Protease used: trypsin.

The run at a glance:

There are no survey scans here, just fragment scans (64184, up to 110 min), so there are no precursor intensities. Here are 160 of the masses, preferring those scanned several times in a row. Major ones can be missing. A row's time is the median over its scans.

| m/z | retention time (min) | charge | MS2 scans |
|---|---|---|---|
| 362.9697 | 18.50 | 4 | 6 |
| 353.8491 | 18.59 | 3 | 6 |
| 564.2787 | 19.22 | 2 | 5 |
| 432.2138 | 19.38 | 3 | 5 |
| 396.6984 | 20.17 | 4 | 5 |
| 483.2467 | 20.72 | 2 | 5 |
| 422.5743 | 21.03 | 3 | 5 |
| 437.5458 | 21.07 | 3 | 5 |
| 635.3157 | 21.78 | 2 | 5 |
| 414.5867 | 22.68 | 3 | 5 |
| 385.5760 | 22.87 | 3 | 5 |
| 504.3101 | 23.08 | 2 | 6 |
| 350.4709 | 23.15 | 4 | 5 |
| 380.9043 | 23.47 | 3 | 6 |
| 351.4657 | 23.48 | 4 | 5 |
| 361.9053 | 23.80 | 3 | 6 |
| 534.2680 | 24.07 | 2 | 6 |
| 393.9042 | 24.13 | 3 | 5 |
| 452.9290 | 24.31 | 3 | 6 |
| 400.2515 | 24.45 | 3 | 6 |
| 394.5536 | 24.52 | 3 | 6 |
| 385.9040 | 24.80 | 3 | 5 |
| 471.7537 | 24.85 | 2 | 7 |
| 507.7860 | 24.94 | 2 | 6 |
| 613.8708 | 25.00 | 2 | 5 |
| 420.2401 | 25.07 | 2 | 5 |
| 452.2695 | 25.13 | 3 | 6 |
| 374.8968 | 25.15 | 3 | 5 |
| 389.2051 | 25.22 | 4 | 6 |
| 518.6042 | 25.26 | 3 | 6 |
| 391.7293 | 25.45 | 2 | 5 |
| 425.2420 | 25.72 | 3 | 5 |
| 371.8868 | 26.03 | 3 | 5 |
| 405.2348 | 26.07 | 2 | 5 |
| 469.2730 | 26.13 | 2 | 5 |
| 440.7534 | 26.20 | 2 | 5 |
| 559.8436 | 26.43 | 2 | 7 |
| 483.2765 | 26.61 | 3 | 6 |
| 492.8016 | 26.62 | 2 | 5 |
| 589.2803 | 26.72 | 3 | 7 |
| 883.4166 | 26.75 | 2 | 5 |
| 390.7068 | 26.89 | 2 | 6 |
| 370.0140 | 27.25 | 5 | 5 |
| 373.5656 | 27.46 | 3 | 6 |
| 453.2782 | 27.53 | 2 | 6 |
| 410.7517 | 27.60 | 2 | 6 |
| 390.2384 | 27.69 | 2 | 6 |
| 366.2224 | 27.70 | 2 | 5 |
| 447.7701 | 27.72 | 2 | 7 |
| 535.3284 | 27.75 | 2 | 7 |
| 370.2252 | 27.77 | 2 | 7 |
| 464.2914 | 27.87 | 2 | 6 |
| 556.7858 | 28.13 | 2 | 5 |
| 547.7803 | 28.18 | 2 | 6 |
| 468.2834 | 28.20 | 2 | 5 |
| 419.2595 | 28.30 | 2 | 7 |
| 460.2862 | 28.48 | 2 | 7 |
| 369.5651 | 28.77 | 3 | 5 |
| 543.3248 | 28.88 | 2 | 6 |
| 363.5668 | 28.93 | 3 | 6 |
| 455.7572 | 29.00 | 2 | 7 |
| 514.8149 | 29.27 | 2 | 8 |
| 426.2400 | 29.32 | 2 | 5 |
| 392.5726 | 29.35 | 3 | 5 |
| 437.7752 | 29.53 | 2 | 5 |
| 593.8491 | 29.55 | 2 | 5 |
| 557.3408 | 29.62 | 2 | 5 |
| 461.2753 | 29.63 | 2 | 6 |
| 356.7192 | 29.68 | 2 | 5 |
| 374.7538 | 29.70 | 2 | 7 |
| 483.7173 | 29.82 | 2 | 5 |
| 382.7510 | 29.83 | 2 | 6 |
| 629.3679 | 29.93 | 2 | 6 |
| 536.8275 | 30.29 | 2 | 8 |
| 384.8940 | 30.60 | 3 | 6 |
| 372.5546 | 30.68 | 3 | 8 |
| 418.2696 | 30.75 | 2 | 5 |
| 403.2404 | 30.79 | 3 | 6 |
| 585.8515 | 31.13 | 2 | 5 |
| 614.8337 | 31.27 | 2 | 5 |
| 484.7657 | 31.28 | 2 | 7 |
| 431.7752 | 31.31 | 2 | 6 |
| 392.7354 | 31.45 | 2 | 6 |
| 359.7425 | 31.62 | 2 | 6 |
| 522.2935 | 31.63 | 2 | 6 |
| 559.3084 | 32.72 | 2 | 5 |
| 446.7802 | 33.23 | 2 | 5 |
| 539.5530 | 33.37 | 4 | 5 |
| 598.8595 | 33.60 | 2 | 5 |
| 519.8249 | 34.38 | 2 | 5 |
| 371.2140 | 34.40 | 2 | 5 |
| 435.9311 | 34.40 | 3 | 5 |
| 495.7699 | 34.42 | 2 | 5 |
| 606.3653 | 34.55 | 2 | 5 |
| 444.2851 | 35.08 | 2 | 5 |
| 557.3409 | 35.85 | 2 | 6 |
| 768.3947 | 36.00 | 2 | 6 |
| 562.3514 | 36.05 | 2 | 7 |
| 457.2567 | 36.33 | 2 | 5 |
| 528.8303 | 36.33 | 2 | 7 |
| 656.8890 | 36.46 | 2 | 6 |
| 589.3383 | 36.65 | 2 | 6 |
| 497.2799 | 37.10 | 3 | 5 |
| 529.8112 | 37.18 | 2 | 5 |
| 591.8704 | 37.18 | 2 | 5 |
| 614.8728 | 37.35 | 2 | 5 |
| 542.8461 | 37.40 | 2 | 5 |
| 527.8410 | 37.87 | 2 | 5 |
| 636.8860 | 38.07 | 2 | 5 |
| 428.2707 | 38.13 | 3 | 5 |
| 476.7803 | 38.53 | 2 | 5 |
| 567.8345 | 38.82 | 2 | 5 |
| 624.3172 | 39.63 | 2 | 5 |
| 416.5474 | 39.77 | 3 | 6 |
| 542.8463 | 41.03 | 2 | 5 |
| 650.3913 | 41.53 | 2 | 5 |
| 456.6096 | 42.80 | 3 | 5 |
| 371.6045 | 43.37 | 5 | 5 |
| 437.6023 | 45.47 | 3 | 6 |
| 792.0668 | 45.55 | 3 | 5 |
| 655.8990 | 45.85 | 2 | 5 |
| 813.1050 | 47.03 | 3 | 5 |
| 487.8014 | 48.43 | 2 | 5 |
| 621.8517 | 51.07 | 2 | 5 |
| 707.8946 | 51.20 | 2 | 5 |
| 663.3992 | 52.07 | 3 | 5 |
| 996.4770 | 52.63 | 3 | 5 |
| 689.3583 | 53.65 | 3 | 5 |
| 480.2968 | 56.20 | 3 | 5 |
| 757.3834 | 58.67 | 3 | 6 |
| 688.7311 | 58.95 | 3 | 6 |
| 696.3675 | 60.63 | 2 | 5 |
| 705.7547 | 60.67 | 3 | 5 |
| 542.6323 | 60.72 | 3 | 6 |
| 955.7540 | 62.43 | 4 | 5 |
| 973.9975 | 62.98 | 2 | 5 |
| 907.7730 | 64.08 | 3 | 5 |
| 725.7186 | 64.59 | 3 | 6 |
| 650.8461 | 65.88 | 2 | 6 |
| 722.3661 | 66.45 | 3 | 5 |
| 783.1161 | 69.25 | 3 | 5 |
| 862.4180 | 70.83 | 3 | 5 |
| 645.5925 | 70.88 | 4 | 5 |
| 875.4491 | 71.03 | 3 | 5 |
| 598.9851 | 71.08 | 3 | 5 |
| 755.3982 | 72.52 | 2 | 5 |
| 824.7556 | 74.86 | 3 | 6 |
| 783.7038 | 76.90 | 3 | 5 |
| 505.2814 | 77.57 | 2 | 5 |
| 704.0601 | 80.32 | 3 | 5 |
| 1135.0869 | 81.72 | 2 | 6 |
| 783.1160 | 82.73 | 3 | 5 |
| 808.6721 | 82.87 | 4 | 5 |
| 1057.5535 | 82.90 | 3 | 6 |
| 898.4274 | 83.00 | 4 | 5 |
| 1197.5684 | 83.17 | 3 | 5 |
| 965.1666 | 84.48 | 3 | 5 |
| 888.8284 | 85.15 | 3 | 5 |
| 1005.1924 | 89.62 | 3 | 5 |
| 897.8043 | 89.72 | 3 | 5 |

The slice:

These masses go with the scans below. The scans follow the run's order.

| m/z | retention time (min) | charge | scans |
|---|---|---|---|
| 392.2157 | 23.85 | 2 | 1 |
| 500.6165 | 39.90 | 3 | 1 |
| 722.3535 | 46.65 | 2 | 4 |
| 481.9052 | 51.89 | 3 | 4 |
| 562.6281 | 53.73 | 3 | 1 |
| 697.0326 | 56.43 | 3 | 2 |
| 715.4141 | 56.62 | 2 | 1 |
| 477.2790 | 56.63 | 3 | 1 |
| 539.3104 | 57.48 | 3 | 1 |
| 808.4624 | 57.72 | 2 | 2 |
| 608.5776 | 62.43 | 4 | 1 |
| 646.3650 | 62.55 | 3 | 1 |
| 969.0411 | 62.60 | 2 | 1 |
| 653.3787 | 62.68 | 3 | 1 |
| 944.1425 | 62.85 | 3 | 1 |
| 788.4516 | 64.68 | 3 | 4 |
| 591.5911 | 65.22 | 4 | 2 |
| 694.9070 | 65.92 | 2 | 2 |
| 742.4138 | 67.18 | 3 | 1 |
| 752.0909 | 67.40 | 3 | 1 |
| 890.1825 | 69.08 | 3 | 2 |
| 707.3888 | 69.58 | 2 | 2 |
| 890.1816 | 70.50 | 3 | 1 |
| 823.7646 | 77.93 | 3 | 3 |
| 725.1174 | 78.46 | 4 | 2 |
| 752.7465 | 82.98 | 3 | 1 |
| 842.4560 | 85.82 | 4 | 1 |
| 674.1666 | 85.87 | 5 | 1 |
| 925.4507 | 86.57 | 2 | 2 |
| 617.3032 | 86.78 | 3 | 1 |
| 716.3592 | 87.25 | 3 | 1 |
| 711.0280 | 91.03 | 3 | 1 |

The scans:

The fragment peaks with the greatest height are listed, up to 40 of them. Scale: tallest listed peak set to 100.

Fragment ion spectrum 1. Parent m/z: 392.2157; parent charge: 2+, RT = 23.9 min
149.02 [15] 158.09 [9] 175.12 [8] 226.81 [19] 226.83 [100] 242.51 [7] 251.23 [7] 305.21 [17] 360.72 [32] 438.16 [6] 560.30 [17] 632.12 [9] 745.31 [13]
Interpretation: unknown

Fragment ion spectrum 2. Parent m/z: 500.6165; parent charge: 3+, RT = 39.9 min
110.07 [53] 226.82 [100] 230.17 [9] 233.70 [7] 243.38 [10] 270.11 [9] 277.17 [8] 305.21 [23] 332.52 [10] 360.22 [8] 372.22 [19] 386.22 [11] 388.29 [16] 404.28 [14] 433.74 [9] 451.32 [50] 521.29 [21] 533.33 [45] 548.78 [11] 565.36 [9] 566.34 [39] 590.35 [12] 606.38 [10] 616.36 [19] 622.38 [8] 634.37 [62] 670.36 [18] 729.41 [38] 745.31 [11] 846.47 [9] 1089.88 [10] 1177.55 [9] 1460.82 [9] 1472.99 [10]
Interpretation: [TMTpro]-VQ[Deamidated]THYDK[TMTpro], secure, 99%
Interpreted peaks:
634.37 b3
110.07 immonium H
451.32 y1
533.33 b2
566.34 y2
729.41 y3
305.21 cleaved tag
616.36 b3-H2O
404.28 b1
386.22 b4 2+
548.78 y6 2+
606.38 a3
433.74 y4 2+

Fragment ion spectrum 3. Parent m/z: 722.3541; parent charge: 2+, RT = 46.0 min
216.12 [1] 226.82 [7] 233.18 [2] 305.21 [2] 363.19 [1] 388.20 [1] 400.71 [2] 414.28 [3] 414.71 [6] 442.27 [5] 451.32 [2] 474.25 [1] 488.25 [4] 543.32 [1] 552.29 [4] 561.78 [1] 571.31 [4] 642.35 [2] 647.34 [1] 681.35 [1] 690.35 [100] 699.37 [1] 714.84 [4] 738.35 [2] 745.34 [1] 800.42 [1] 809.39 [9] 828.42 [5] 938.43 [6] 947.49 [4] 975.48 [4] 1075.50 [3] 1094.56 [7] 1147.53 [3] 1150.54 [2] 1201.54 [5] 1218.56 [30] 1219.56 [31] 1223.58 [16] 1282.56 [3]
Interpretation: [TMTpro]-HEAGEFFM[Oxidation]R, probable, 85%; something else, outside chance, 15%
Interpreted peaks:
690.35 precursor-CH4SO 2+
809.39 y7-CH4SO
414.71 b5 2+
938.43 y8-CH4SO
442.27 b1
828.42 b5
488.25 b6 2+
571.31 b2
552.29 y4-CH4SO
947.49 a6
975.48 b6
414.28 a1
642.35 b3
305.21 cleaved tag
738.35 y6-CH4SO
543.32 a2
699.37 b4
561.78 b7 2+
800.42 a5

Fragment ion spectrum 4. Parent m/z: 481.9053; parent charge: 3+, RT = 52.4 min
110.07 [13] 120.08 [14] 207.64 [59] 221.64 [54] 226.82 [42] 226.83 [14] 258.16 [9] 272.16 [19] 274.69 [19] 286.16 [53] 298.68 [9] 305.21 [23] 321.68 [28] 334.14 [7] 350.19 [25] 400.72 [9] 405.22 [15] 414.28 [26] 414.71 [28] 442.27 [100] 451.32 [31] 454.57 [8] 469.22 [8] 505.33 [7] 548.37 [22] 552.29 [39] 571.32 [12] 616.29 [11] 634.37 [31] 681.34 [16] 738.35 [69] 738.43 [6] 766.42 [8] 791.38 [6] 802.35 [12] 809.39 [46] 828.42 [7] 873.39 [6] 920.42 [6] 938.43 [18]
Same neutral mass as scan 3, in a different charge state, but 6 min later. The peaks in common include scan 3's b1, b2, b5 and b5 2+.
Interpretation: [TMTpro]-HEAGEFFM[Oxidation]R, secure, 99%
Interpreted peaks:
442.27 b1
738.35 y6-CH4SO
221.64 b1 2+
286.16 b2 2+
809.39 y7-CH4SO
552.29 y4-CH4SO
414.71 b5 2+
321.68 b3 2+
414.28 a1
350.19 b4 2+
305.21 cleaved tag
938.43 y8-CH4SO
681.34 y5-CH4SO
405.22 y3-CH4SO
120.08 immonium F
110.07 immonium H
802.35 y6
571.32 b2
616.29 y4
258.16 y2-CH4SO
469.22 y3
828.42 b5
334.14 int(GEF)
873.39 y7

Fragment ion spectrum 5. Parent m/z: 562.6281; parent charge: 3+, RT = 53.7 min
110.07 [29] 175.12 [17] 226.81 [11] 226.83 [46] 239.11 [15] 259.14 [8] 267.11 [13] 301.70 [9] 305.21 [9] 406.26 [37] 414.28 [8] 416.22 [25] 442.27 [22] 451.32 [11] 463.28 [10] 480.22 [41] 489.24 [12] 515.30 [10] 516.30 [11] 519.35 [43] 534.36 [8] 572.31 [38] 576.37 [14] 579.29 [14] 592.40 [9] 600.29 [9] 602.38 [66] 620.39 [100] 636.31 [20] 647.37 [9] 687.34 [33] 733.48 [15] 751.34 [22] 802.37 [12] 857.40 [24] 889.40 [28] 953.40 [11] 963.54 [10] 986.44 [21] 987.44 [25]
Interpretation: [TMTpro]-TLTISDN[Deamidated]GVGM[Oxidation]TR, secure, 99%
Interpreted peaks:
620.39 b3
602.38 b3-H2O
519.35 b2
480.22 y4
572.31 y6-CH4SO
406.26 b1
687.34 y7-CH4SO
889.40 y9-CH4SO
416.22 y4-CH4SO
751.34 y7
636.31 y6
175.12 y1
733.48 b4
579.29 y5
802.37 y8-CH4SO
953.40 y9
515.30 y5-CH4SO
305.21 cleaved tag
592.40 a3
259.14 y2-NH3

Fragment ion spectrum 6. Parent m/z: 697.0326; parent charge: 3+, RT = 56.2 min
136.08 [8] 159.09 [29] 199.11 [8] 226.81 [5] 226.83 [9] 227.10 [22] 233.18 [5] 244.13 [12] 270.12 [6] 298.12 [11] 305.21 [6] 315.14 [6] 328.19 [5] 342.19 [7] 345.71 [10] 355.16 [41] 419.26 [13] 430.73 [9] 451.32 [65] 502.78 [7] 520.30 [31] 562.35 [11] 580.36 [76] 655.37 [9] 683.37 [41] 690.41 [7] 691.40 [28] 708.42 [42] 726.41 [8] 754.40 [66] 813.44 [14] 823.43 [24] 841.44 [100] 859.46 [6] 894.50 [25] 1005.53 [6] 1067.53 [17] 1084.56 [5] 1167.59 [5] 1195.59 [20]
Interpretation: [TMTpro]-NTYASPEQWQEK[TMTpro], secure, 99%
Interpreted peaks:
841.44 b5
580.36 y2
754.40 b4
451.32 y1
708.42 y3
355.16 int(PEQ)
683.37 b3
520.30 b2
159.09 immonium W
691.40 y3-NH3
894.50 y4
823.43 b5-H2O
227.10 int(PE)
1195.59 b8
1067.53 b7
813.44 a5
419.26 b1
562.35 y2-H2O
345.71 y3-H2O 2+
655.37 a3
726.41 a4
199.11 int(PE-CO)
136.08 immonium Y
690.41 y3-H2O
502.78 y5-H2O 2+
1005.53 y5-NH3
315.14 int(QW)
305.21 cleaved tag
1167.59 a8

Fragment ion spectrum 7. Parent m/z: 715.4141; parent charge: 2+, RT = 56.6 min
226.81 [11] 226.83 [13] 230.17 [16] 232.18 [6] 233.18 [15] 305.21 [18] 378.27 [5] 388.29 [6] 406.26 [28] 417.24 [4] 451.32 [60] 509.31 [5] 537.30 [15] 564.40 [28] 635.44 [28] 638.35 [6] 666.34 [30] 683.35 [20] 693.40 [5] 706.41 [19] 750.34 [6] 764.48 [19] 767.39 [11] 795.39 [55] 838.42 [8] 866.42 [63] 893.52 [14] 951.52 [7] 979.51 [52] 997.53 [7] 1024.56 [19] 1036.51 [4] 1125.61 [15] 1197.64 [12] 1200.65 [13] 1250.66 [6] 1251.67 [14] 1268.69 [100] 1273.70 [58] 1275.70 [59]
Interpretation: [TMTpro]-TMEEALK[TMTpro], secure, 99%
Interpreted peaks:
866.42 b5
451.32 y1
795.39 b4
979.51 b6
666.34 b3
564.40 y2
635.44 y3
406.26 b1
764.48 y4
1024.56 y6
706.41 precursor-H2O 2+
305.21 cleaved tag
537.30 b2
893.52 y5
767.39 a4
838.42 a5
951.52 a6
638.35 a3
378.27 a1
509.31 a2

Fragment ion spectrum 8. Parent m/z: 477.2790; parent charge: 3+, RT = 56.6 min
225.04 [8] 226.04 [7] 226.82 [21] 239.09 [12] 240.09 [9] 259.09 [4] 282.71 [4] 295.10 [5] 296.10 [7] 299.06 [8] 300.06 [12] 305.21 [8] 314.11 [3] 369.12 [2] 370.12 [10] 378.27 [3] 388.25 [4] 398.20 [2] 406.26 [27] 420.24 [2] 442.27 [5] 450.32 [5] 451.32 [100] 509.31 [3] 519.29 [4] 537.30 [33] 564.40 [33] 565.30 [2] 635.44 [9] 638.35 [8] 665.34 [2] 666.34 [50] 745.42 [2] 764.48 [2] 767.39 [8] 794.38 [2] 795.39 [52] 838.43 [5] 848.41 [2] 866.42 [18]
The same neutral mass as scan 7, in a different charge state and at about the same time. Shared peaks include scan 7's b2, b3, b4, b5, y1, y2, y3 and y4.
Interpretation: [TMTpro]-TMEEALK[TMTpro], secure, 99%
Interpreted peaks:
451.32 y1
795.39 b4
666.34 b3
564.40 y2
537.30 b2
406.26 b1
866.42 b5
635.44 y3
305.21 cleaved tag
767.39 a4
638.35 a3
838.43 a5
259.09 int(EE)
282.71 y2 2+
519.29 b2-H2O
509.31 a2
378.27 a1
764.48 y4
848.41 b5-H2O

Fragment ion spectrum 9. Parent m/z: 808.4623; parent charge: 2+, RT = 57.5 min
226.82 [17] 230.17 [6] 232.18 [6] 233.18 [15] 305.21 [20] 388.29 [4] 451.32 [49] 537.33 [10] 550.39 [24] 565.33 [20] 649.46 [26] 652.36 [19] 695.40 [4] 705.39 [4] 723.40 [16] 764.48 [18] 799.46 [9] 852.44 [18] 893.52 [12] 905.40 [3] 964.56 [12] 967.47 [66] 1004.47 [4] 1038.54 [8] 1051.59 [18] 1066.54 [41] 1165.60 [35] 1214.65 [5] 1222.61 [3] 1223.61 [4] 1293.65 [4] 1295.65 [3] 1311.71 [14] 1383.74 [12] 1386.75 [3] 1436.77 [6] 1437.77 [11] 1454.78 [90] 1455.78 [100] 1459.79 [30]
Interpretation: [TMTpro]-PYSAEDVVK[TMTpro], secure, 99%
Interpreted peaks:
967.47 b6
451.32 y1
1066.54 b7
1165.60 b8
649.46 y3
550.39 y2
565.33 b2
305.21 cleaved tag
652.36 b3
852.44 b5
764.48 y4
1051.59 y7
723.40 b4
893.52 y5
964.56 y6
537.33 a2
799.46 precursor-H2O 2+
1038.54 a7
1214.65 y8
695.40 a4
705.39 b4-H2O

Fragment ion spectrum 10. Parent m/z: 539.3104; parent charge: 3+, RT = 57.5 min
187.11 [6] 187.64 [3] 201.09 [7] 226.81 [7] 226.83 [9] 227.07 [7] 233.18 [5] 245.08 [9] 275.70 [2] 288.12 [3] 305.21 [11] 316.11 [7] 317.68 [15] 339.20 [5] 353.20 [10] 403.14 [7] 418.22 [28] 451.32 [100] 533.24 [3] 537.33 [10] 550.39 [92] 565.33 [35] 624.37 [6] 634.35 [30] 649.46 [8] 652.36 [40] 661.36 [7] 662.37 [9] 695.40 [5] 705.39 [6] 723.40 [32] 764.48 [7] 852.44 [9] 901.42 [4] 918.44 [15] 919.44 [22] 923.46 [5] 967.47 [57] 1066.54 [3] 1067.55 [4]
Same neutral mass as scan 9, in a different charge state and at about the same time. Recurring here: scan 9's b4, b5, b6, b7, y1, y2, y3 and y4.
Interpretation: [TMTpro]-PYSAEDVVK[TMTpro], secure, 99%
Interpreted peaks:
451.32 y1
550.39 y2
967.47 b6
652.36 b3
565.33 b2
723.40 b4
634.35 b3-H2O
305.21 cleaved tag
537.33 a2
852.44 b5
245.08 int(ED)
649.46 y3
764.48 y4
316.11 int(AED)
201.09 int(AE)
227.07 int(ED-H2O)
403.14 int(SAED)
705.39 b4-H2O
624.37 a3
695.40 a4
288.12 int(SAE)
1066.54 b7
275.70 y2 2+

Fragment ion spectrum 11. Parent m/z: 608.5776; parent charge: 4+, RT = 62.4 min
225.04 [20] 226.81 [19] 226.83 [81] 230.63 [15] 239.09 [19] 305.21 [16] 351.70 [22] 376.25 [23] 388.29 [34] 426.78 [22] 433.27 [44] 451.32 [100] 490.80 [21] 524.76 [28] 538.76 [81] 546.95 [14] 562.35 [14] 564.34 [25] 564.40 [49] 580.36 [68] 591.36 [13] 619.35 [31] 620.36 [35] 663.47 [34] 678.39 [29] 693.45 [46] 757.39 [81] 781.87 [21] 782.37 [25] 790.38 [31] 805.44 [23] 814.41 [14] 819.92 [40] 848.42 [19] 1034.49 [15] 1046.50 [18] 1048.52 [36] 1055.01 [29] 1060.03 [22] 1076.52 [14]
Interpretation: [TMTpro]-K[TMTpro]DQFLDNMELERER, probable, 90%
Interpreted peaks:
538.76 y8 2+
790.38 y12 2+
678.39 b6 2+
782.37 y12-NH3 2+ iso1
564.34 b4 2+
426.78 b2 2+
351.70 y5 2+
490.80 b3 2+
781.87 y12-NH3 2+
305.21 cleaved tag
230.63 y3 2+
1076.52 y8
814.41 y6-NH3

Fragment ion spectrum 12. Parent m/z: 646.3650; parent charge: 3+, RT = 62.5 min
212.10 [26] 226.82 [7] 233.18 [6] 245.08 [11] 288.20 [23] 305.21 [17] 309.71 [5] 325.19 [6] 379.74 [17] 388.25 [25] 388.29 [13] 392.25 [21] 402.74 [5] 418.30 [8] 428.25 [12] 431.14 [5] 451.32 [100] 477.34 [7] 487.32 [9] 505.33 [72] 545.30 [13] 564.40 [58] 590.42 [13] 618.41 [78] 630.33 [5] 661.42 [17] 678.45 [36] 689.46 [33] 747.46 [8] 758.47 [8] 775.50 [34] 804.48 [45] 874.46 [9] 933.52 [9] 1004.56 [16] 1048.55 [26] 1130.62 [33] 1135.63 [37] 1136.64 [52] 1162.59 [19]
Interpretation: [TMTpro]-SLIADEDNPNLK[TMTpro], secure, 99%
Interpreted peaks:
451.32 y1
618.41 b3
505.33 b2
564.40 y2
804.48 b5
678.45 y3
775.50 y4
689.46 b4
212.10 int(NP)
1048.55 b7
388.25 y4 2+
392.25 b1
1162.59 b8
661.42 y3-NH3
305.21 cleaved tag
379.74 y4-NH3 2+
590.42 a3
245.08 int(DE)
933.52 b6
487.32 b2-H2O
758.47 y4-NH3
477.34 a2
325.19 int(PNL)
431.14 int(ADED)
Another precursor seems to contribute: [TMTpro]-LSIEGAEIR [z=2] - y2 288.20, y5 545.30, b4 747.46, y8 874.46, b7 1004.56

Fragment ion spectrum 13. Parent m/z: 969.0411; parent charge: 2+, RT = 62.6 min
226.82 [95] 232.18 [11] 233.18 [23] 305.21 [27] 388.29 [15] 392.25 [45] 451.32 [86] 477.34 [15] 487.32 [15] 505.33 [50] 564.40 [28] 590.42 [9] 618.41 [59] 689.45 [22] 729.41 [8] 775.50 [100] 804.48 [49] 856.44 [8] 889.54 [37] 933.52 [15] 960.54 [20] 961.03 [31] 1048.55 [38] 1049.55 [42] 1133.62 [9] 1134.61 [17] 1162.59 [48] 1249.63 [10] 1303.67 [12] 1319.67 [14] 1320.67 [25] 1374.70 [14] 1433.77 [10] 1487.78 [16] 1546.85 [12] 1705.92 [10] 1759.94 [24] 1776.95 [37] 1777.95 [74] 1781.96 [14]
The same neutral mass as scan 12, in a different charge state and at about the same time. The peaks in common include that scan's b4, b5, b6, b7, b8, y1, y2 and y4.
Interpretation: [TMTpro]-SLIADEDNPNLK[TMTpro], secure, 99%
Interpreted peaks:
775.50 y4
451.32 y1
618.41 b3
505.33 b2
804.48 b5
1162.59 b8
392.25 b1
1049.55 b7 iso1
1048.55 b7
889.54 y5
564.40 y2
305.21 cleaved tag
689.45 b4
933.52 b6
477.34 a2
487.32 b2-H2O
1319.67 y9
1133.62 y7
590.42 a3

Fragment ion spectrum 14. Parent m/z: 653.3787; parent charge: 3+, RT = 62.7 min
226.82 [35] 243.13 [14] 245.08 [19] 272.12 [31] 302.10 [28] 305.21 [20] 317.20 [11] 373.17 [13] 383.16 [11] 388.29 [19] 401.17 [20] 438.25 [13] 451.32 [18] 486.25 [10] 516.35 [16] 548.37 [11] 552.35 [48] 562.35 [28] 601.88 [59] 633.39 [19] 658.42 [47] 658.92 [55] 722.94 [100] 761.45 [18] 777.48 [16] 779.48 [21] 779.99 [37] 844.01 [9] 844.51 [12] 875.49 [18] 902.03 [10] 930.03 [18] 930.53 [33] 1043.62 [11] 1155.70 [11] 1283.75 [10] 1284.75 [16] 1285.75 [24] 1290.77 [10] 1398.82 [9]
Interpretation: VGDEIEIVGIRPTQK[TMTpro], secure, 99%
Interpreted peaks:
722.94 y10 2+
601.88 y8 2+
658.92 y9 2+ iso1
552.35 y7 2+
658.42 y9 2+
779.99 y11 2+ iso1
930.53 y14 2+ iso1
272.12 b3
562.35 y2-NH3
302.10 int(GDE)
779.48 y11 2+
305.21 cleaved tag
401.17 b4
245.08 int(DE)
930.03 y14 2+
451.32 y1
777.48 y4
243.13 int(EI)
373.17 a4
844.51 y12 2+ iso1
383.16 b4-H2O
844.01 y12 2+

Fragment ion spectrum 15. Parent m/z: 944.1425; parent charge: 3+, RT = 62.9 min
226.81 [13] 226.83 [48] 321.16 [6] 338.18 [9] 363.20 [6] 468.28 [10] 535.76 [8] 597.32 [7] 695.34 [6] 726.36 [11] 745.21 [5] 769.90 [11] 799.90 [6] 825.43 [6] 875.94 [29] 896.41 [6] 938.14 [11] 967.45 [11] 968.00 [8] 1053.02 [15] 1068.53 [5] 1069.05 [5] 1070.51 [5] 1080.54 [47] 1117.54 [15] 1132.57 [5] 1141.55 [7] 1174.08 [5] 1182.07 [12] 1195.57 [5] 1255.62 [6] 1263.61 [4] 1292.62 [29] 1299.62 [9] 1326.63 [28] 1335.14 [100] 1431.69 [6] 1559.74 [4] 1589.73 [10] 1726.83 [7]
Interpretation: [TMTpro]-YEEVNMALQRPDIASNQTQYR, secure, 99%
Interpreted peaks:
1080.54 y9
1292.62 y11
875.94 b12 2+
1053.02 y18 2+
1117.54 y19 2+
1182.07 y20 2+
967.45 y8
769.90 b10 2+
938.14 precursor-H2O 3+
726.36 b3
468.28 b1
338.18 y2
968.00 b14 2+
1141.55 b7
597.32 b2
896.41 y7
321.16 y2-NH3
695.34 y5
825.43 b4
1431.69 y12-NH3
1132.57 b17 2+
1068.53 b16 2+
1195.57 y10
1070.51 b6
1174.08 b18-H2O 2+
1559.74 y13-NH3

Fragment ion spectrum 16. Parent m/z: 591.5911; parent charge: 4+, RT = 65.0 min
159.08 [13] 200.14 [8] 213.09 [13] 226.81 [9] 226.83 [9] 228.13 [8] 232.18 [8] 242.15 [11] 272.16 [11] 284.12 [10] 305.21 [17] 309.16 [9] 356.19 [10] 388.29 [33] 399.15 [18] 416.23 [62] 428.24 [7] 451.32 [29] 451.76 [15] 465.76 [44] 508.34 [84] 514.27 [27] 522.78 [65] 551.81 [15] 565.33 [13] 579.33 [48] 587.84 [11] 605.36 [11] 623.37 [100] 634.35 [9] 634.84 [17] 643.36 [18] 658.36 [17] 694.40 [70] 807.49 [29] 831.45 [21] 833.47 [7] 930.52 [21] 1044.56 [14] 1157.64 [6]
Interpretation: TGIPDADK[TMTpro]VNIQIADGK[TMTpro], secure, 99%
Interpreted peaks:
623.37 y3
508.34 y2
694.40 y4
451.32 y1
807.49 y5
831.45 int(PDADK[TMTpro])
930.52 int(PDADK[TMTpro]V)
399.15 int(PDAD)
658.36 b10 2+
305.21 cleaved tag
551.81 b8 2+
159.08 b2
272.16 b3
605.36 y3-H2O
284.12 int(PDA)
356.19 int(NIQ)

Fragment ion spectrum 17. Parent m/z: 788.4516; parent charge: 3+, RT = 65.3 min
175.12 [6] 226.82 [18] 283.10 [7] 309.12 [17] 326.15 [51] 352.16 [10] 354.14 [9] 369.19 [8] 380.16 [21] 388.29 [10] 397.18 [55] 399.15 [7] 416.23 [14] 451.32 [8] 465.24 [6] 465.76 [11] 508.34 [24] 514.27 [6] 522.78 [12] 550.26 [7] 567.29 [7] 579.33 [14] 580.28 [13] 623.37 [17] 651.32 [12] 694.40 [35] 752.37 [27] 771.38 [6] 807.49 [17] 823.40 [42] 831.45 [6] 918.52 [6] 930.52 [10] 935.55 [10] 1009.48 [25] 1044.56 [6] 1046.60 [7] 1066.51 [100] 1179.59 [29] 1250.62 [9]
Same neutral mass as scan 16, in a different charge state and at about the same time. Recurring here: scan 16's y1, y2, y3, y4 and y5.
Interpretation: TGIPDADK[TMTpro]VNIQIADGK[TMTpro], probable, 90%
Interpreted peaks:
694.40 y4
508.34 y2
623.37 y3
807.49 y5
935.55 y6
451.32 y1
1046.60 y14 2+
918.52 y6-NH3

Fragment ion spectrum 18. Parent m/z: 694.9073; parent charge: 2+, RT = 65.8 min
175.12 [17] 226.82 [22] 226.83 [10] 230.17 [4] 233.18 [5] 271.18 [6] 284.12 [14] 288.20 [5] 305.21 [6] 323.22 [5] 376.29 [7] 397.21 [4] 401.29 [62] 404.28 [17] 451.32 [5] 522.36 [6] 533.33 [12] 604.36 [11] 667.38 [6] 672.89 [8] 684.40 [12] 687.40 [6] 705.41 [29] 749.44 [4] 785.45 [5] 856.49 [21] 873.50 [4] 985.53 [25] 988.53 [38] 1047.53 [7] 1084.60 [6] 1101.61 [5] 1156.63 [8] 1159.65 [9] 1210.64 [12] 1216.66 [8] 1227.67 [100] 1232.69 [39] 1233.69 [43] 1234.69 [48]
Interpretation: [TMTpro]-VEATPADILR, secure, 99%
Interpreted peaks:
401.29 y3
988.53 b7
705.41 b4
985.53 y9
856.49 y8
404.28 b1
175.12 y1
284.12 int(PAD)
533.33 b2
684.40 y6
604.36 b3
376.29 a1
667.38 y6-NH3
271.18 y2-NH3
305.21 cleaved tag
687.40 b4-H2O
785.45 y7
288.20 y2
1101.61 b8
873.50 b6
397.21 int(PADI)

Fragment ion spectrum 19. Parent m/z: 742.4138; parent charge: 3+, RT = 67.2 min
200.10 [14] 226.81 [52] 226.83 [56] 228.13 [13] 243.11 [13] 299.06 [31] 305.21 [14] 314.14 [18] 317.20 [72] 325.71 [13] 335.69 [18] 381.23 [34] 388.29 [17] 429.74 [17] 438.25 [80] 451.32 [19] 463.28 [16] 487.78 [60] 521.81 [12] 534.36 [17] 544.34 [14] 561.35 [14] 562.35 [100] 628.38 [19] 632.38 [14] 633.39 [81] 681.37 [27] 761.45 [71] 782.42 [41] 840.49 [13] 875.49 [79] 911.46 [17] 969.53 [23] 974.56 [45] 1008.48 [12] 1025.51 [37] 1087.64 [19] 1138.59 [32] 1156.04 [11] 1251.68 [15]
Interpretation: [TMTpro]-ASVAQNVILNETK[TMTpro]DD, secure, 99%
Interpreted peaks:
562.35 b3
633.39 b4
875.49 b6
761.45 b5
974.56 b7
782.42 y4
1025.51 y6
1138.59 y7
681.37 y3
1087.64 b8
314.14 int(AQN)
911.46 y5
534.36 a3
463.28 b2
1251.68 y8
200.10 int(AQ)
544.34 b3-H2O
305.21 cleaved tag
243.11 int(QN)
228.13 int(LN)
1008.48 y6-NH3

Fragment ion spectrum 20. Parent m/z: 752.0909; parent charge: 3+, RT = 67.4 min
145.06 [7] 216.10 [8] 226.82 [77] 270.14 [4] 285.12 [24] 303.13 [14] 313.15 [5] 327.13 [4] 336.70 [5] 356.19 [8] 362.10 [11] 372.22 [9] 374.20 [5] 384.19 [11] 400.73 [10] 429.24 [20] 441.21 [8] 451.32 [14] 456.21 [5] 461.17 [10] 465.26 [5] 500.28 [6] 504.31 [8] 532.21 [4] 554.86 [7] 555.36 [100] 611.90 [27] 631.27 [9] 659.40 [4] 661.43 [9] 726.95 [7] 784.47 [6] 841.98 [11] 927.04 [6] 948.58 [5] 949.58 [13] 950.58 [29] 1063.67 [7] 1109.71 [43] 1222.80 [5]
Interpretation: SGASVGIDDMVIPEK[TMTpro]K[TMTpro], secure, 99%
Interpreted peaks:
555.36 y4 2+
1109.71 y4
611.90 y5 2+
285.12 b4-H2O
303.13 b4
451.32 y1
384.19 b5-H2O
362.10 int(DDM)
841.98 y9 2+
461.17 int(DDMV)
661.43 y6 2+
441.21 b6-H2O
216.10 b3
726.95 y7 2+
145.06 b2
927.04 y11 2+
784.47 y8 2+
1222.80 y5
659.40 int(PEK[TMTpro])

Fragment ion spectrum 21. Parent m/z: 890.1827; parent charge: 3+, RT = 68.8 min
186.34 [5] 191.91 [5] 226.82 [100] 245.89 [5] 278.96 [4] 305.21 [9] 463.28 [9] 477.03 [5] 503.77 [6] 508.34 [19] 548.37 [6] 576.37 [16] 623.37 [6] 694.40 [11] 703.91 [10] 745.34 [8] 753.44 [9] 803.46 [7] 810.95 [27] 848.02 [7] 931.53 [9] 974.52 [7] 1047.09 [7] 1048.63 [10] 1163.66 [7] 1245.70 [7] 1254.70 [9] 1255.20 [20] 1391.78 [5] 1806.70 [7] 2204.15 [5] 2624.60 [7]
Against scan 16, the neutral mass is about 305.19 Da heavier. Shared peaks include scan 16's y2, y3 and y4. Shifted by that mass, divided by the ion's charge: scan 16's b10 2+ to 810.95.
Interpretation: [TMTpro]-TGIPDADK[TMTpro]VN[Deamidated]IQIADGK[TMTpro], secure, 99%
Interpreted peaks:
810.95 b10 2+
508.34 y2
576.37 b3
694.40 y4
1048.63 y7
703.91 b8 2+
931.53 b12 2+
305.21 cleaved tag
463.28 b2
753.44 b9 2+
1047.09 y14 2+
848.02 y10 2+
1163.66 y8
974.52 b7
1245.70 y9-NH3
623.37 y3
548.37 a3

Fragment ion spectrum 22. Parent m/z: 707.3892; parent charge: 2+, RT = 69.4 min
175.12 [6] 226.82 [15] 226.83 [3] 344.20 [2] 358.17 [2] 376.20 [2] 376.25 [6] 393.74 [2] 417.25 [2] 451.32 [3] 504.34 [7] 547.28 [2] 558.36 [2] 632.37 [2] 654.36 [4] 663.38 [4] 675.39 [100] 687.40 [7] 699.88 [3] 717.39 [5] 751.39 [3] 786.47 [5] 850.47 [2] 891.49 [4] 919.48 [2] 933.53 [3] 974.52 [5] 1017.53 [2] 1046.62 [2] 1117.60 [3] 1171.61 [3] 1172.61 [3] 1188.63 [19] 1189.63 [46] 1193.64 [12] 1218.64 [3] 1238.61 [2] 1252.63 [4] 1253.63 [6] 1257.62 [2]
Interpretation: [TMTpro]-AM[Oxidation]VEVFLER, probable, 90%
Interpreted peaks:
675.39 precursor-CH4SO 2+
687.40 b4-CH4SO
175.12 y1
376.25 b1
974.52 y8-CH4SO
786.47 b5-CH4SO
663.38 y5
891.49 y7
751.39 b4
933.53 b6-CH4SO
850.47 b5
547.28 y4-NH3
417.25 y3
1046.62 b7-CH4SO
558.36 b3-CH4SO

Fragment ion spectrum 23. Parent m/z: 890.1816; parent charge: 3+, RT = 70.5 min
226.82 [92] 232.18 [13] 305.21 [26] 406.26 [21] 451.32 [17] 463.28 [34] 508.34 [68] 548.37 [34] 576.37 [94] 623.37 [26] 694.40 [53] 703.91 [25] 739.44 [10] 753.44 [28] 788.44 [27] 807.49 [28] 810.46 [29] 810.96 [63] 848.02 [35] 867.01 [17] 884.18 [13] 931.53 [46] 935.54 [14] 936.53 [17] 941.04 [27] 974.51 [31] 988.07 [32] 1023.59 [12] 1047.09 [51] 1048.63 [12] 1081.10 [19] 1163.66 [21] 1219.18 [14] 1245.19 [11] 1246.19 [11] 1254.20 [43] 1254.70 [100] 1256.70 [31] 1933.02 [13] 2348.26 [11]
Same precursor as scan 21, but 2 min later. A modification may sit on another residue here, which would move the fragments between the two sites. Shared peaks include that scan's b9 2+, b12 2+, y2, y3, y4, y8, y10 2+ and y14 2+.
Interpretation: [TMTpro]-TGIPDADK[TMTpro]VNIQ[Deamidated]IADGK[TMTpro], uncertain, 60%; [TMTpro]-TGIPDADK[TMTpro]VN[Deamidated]IQIADGK[TMTpro], uncertain, 40%
Interpreted peaks, taking the likeliest candidate:
576.37 b3
508.34 y2
694.40 y4
1047.09 y14 2+
931.53 b12 2+
848.02 y10 2+
463.28 b2
548.37 a3
988.07 b13 2+
974.51 b7
810.46 b10 2+
807.49 y5
753.44 b9 2+
941.04 y12 2+
788.44 b5
623.37 y3
305.21 cleaved tag
703.91 b8 2+
1163.66 y8
406.26 b1
1081.10 b15 2+
936.53 y6
451.32 y1
867.01 b11 2+
884.18 precursor-H2O 3+
1023.59 b14 2+

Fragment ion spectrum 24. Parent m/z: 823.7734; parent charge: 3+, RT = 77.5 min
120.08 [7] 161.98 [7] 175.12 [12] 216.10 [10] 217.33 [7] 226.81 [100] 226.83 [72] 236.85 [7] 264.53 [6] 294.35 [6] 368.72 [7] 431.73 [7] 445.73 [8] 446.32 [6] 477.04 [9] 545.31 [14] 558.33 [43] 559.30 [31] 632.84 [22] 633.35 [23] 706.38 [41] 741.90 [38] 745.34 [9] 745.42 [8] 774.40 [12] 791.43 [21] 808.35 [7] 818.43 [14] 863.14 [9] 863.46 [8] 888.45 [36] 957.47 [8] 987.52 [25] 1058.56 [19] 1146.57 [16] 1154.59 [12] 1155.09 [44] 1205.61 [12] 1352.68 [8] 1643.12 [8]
Interpretation: [TMTpro]-ERIEGVEFFAVNTDAQALR, probable, 90%
Interpreted peaks:
558.33 y5
706.38 b9 2+
741.90 b10 2+
888.45 y8
559.30 b7 2+
987.52 y9
633.35 b8 2+ iso1
632.84 b8 2+
791.43 b11 2+
1058.56 y10
175.12 y1
774.40 y7
1205.61 y11
216.10 int(NT)
1352.68 y12
120.08 immonium F

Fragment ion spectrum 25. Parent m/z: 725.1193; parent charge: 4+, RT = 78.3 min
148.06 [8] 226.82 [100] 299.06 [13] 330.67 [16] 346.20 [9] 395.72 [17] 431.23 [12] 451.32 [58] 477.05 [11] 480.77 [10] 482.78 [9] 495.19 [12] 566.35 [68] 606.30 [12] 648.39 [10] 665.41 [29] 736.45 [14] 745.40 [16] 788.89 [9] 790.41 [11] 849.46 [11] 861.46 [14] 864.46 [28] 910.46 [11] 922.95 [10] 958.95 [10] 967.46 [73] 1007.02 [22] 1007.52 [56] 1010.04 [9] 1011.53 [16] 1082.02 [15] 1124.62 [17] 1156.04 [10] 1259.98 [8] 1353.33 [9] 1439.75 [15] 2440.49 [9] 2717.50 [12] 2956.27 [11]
Interpretation: [TMTpro]-ITESEFLWQ[Deamidated]HNQDPMAVDK[TMTpro], favoured, 75%; [TMTpro]-ITESEFLWQHN[Deamidated]QDPMAVDK[TMTpro], outside chance, 15%; [TMTpro]-ITESEFLWQHNQ[Deamidated]DPMAVDK[TMTpro], outside chance, 5%
Interpreted peaks, taking the likeliest candidate:
967.46 b13 2+
566.35 y2
451.32 y1
665.41 y3
864.46 b5
1124.62 b7
1011.53 b6
1082.02 y15 2+
1439.75 b9
736.45 y4
495.19 int(HNQD)
958.95 b13-NH3 2+
648.39 b3
788.89 b10 2+
482.78 y6 2+

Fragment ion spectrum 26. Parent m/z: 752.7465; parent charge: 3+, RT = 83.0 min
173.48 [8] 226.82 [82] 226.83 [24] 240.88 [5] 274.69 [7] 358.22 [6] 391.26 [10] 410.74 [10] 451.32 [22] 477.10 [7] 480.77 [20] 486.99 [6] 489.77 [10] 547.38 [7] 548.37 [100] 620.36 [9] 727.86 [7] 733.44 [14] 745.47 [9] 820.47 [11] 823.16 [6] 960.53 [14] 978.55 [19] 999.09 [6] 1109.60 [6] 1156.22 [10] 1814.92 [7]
Interpretation: [TMTpro]-DISLSGTMLEDEIPK[TMTpro], secure, 99%
Interpreted peaks:
548.37 y2
451.32 y1
978.55 b7
733.44 b4
960.53 b7-H2O
820.47 b5
620.36 b3
274.69 y2 2+

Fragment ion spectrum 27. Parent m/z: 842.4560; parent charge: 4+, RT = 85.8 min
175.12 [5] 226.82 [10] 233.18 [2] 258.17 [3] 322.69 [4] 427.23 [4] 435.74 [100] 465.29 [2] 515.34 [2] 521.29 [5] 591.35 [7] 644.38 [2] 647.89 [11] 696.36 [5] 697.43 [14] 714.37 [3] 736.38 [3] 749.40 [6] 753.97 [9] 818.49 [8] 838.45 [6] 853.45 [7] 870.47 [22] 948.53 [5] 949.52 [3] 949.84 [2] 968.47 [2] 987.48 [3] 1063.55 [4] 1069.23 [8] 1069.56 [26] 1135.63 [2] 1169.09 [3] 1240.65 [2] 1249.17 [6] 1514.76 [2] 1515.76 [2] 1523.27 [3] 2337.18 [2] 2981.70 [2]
Interpretation: [TMTpro]-TDLDK[TMTpro]LVIEMETNGTIDPEEAIRR, secure, 99%
Interpreted peaks:
435.74 y7 2+
870.47 y7
697.43 b7 2+
647.89 b6 2+
753.97 b8 2+
818.49 b9 2+
591.35 b5 2+
853.45 y7-NH3
749.40 b4
1249.17 b17 2+
521.29 b2
948.53 b11 2+
696.36 int(PEEAIR)
175.12 y1
322.69 y5 2+
427.23 y7-NH3 2+
987.48 y17 2+
736.38 y13 2+
949.52 y22 3+
258.17 y4 2+
1240.65 b17-NH3 2+
968.47 y8-NH3
515.34 y4
644.38 y5

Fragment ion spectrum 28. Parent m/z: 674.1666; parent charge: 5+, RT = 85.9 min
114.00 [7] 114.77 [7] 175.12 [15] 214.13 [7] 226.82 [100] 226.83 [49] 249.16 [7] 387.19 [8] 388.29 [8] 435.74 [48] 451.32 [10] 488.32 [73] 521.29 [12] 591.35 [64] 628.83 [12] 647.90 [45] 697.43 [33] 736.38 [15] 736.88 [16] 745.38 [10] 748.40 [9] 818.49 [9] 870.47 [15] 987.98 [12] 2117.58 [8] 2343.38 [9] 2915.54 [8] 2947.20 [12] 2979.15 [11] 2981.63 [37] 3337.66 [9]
Same neutral mass as scan 27, in a different charge state and at about the same time. Recurring here: scan 27's b5 2+, b6 2+, b7 2+, b9 2+, y1, y7, y7 2+ and y13 2+.
Interpretation: [TMTpro]-TDLDK[TMTpro]LVIEMETNGTIDPEEAIRR, probable, 90%
Interpreted peaks:
591.35 b5 2+
435.74 y7 2+
647.90 b6 2+
697.43 b7 2+
736.88 y13 2+ iso1
175.12 y1
870.47 y7
736.38 y13 2+
628.83 y11 2+
521.29 b2
818.49 b9 2+
387.19 int(GTID)

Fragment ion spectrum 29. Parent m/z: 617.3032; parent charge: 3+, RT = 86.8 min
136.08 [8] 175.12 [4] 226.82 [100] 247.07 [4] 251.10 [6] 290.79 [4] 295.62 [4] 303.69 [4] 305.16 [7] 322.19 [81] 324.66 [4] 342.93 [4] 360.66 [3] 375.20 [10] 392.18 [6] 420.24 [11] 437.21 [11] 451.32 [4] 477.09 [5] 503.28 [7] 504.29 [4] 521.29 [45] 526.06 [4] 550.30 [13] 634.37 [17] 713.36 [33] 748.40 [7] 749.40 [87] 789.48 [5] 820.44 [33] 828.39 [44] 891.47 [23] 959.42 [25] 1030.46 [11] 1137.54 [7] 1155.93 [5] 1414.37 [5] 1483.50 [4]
Interpretation: [TMTpro]-DTLDAAMDYLDFR, secure, 99%
Interpreted peaks:
749.40 b4
322.19 y2
521.29 b2
828.39 y6
713.36 y5
820.44 b5
959.42 y7
891.47 b6
634.37 b3
550.30 y4
1030.46 y8
420.24 b1
437.21 y3
136.08 immonium Y
1137.54 b8
305.16 y2-NH3
503.28 b2-H2O
392.18 int(DYL)
175.12 y1
247.07 int(MD)

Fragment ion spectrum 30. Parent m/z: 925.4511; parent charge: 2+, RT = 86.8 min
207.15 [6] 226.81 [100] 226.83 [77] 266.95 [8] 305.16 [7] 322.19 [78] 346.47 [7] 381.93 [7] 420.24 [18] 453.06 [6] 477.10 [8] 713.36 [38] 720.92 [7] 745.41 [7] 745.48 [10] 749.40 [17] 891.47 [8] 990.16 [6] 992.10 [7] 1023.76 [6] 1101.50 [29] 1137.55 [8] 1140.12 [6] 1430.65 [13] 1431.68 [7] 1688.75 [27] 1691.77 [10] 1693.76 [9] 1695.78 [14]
Same neutral mass as scan 29, at another charge and at about the same time. Shared peaks include that scan's b1, b4, b6, b8, y2 and y5.
Interpretation: [TMTpro]-DTLDAAMDYLDFR, probable, 90%
Interpreted peaks:
322.19 y2
713.36 y5
1101.50 y9
420.24 b1
749.40 b4
1430.65 y12
1137.55 b8
891.47 b6
305.16 y2-NH3

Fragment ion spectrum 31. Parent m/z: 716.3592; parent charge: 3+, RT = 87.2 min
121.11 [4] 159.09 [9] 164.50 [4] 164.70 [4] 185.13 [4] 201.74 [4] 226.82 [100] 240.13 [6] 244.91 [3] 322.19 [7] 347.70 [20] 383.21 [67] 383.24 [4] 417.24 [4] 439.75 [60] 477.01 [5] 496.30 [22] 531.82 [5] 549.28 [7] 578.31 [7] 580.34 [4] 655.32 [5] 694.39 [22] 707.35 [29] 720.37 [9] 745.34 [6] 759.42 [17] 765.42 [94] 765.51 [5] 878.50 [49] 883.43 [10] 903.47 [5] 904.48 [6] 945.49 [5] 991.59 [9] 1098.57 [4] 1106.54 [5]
Interpretation: [TMTpro]-GTDEPVM[Oxidation]TIVEFADFR, probable, 90%
Interpreted peaks:
707.35 b4
883.43 y7
322.19 y2
549.28 y9 2+
578.31 b3
655.32 y5
903.47 b6

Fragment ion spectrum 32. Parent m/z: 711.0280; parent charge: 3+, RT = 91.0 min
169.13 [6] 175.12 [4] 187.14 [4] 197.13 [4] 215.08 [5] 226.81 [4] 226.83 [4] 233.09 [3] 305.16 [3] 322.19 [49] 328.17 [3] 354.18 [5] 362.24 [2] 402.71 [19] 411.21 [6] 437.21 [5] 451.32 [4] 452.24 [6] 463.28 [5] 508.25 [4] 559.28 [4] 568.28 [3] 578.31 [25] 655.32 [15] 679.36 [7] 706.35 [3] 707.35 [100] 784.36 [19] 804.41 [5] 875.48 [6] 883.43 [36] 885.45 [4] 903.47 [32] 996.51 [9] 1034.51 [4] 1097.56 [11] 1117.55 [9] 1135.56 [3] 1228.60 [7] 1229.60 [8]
Relative to scan 31, the neutral mass is about 15.99 Da lighter. Shared peaks include scan 31's b3, b4, b6, y2, y5 and y7.
Interpretation: [TMTpro]-GTDEPVMTIVEFADFR, secure, 99%
Interpreted peaks:
707.35 b4
322.19 y2
883.43 y7
903.47 b6
578.31 b3
784.36 y6
655.32 y5
1097.56 y9
996.51 y8
1117.55 b8-H2O
1229.60 y10 iso1
1228.60 y10
679.36 a4
169.13 int(PV-CO)
875.48 a6
804.41 b5
215.08 int(MT-H2O)
437.21 y3
463.28 b2
508.25 y4
197.13 int(PV)
1034.51 b7
175.12 y1
305.16 y2-NH3
328.17 int(PVM)
233.09 int(MT)
1135.56 b8
362.24 b1

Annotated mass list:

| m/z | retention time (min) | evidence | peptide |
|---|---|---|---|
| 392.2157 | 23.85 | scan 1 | no label |
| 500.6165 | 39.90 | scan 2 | [TMTpro]-VQ[Deamidated]THYDK[TMTpro] |
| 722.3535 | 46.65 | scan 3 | [TMTpro]-HEAGEFFM[Oxidation]R |
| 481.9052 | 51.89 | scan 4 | [TMTpro]-HEAGEFFM[Oxidation]R |
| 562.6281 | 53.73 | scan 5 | [TMTpro]-TLTISDN[Deamidated]GVGM[Oxidation]TR |
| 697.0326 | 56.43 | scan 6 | [TMTpro]-NTYASPEQWQEK[TMTpro] |
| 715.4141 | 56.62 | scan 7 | [TMTpro]-TMEEALK[TMTpro] |
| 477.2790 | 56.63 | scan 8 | [TMTpro]-TMEEALK[TMTpro] |
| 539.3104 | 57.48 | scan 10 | [TMTpro]-PYSAEDVVK[TMTpro] |
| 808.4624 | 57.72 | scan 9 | [TMTpro]-PYSAEDVVK[TMTpro] |
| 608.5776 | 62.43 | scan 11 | [TMTpro]-K[TMTpro]DQFLDNMELERER |
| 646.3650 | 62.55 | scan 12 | [TMTpro]-SLIADEDNPNLK[TMTpro] |
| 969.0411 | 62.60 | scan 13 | [TMTpro]-SLIADEDNPNLK[TMTpro] |
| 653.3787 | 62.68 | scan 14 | VGDEIEIVGIRPTQK[TMTpro] |
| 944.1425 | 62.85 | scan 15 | [TMTpro]-YEEVNMALQRPDIASNQTQYR |
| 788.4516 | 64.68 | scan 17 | TGIPDADK[TMTpro]VNIQIADGK[TMTpro] |
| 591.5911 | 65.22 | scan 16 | TGIPDADK[TMTpro]VNIQIADGK[TMTpro] |
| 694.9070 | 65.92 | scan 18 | [TMTpro]-VEATPADILR |
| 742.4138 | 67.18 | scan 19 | [TMTpro]-ASVAQNVILNETK[TMTpro]DD |
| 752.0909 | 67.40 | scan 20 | SGASVGIDDMVIPEK[TMTpro]K[TMTpro] |
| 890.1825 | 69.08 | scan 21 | [TMTpro]-TGIPDADK[TMTpro]VN[Deamidated]IQIADGK[TMTpro] |
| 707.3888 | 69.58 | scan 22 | [TMTpro]-AM[Oxidation]VEVFLER |
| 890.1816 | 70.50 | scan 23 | [TMTpro]-TGIPDADK[TMTpro]VNIQ[Deamidated]IADGK[TMTpro] (site uncertain) |
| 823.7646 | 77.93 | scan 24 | [TMTpro]-ERIEGVEFFAVNTDAQALR |
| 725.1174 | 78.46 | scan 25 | [TMTpro]-ITESEFLWQ[Deamidated]HNQDPMAVDK[TMTpro] (site uncertain) |
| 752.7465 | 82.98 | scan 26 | [TMTpro]-DISLSGTMLEDEIPK[TMTpro] |
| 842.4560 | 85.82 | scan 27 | [TMTpro]-TDLDK[TMTpro]LVIEMETNGTIDPEEAIRR |
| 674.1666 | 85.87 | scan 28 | [TMTpro]-TDLDK[TMTpro]LVIEMETNGTIDPEEAIRR |
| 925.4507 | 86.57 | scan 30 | [TMTpro]-DTLDAAMDYLDFR |
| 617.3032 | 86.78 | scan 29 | [TMTpro]-DTLDAAMDYLDFR |
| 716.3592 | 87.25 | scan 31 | [TMTpro]-GTDEPVM[Oxidation]TIVEFADFR |
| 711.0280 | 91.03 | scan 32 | [TMTpro]-GTDEPVMTIVEFADFR |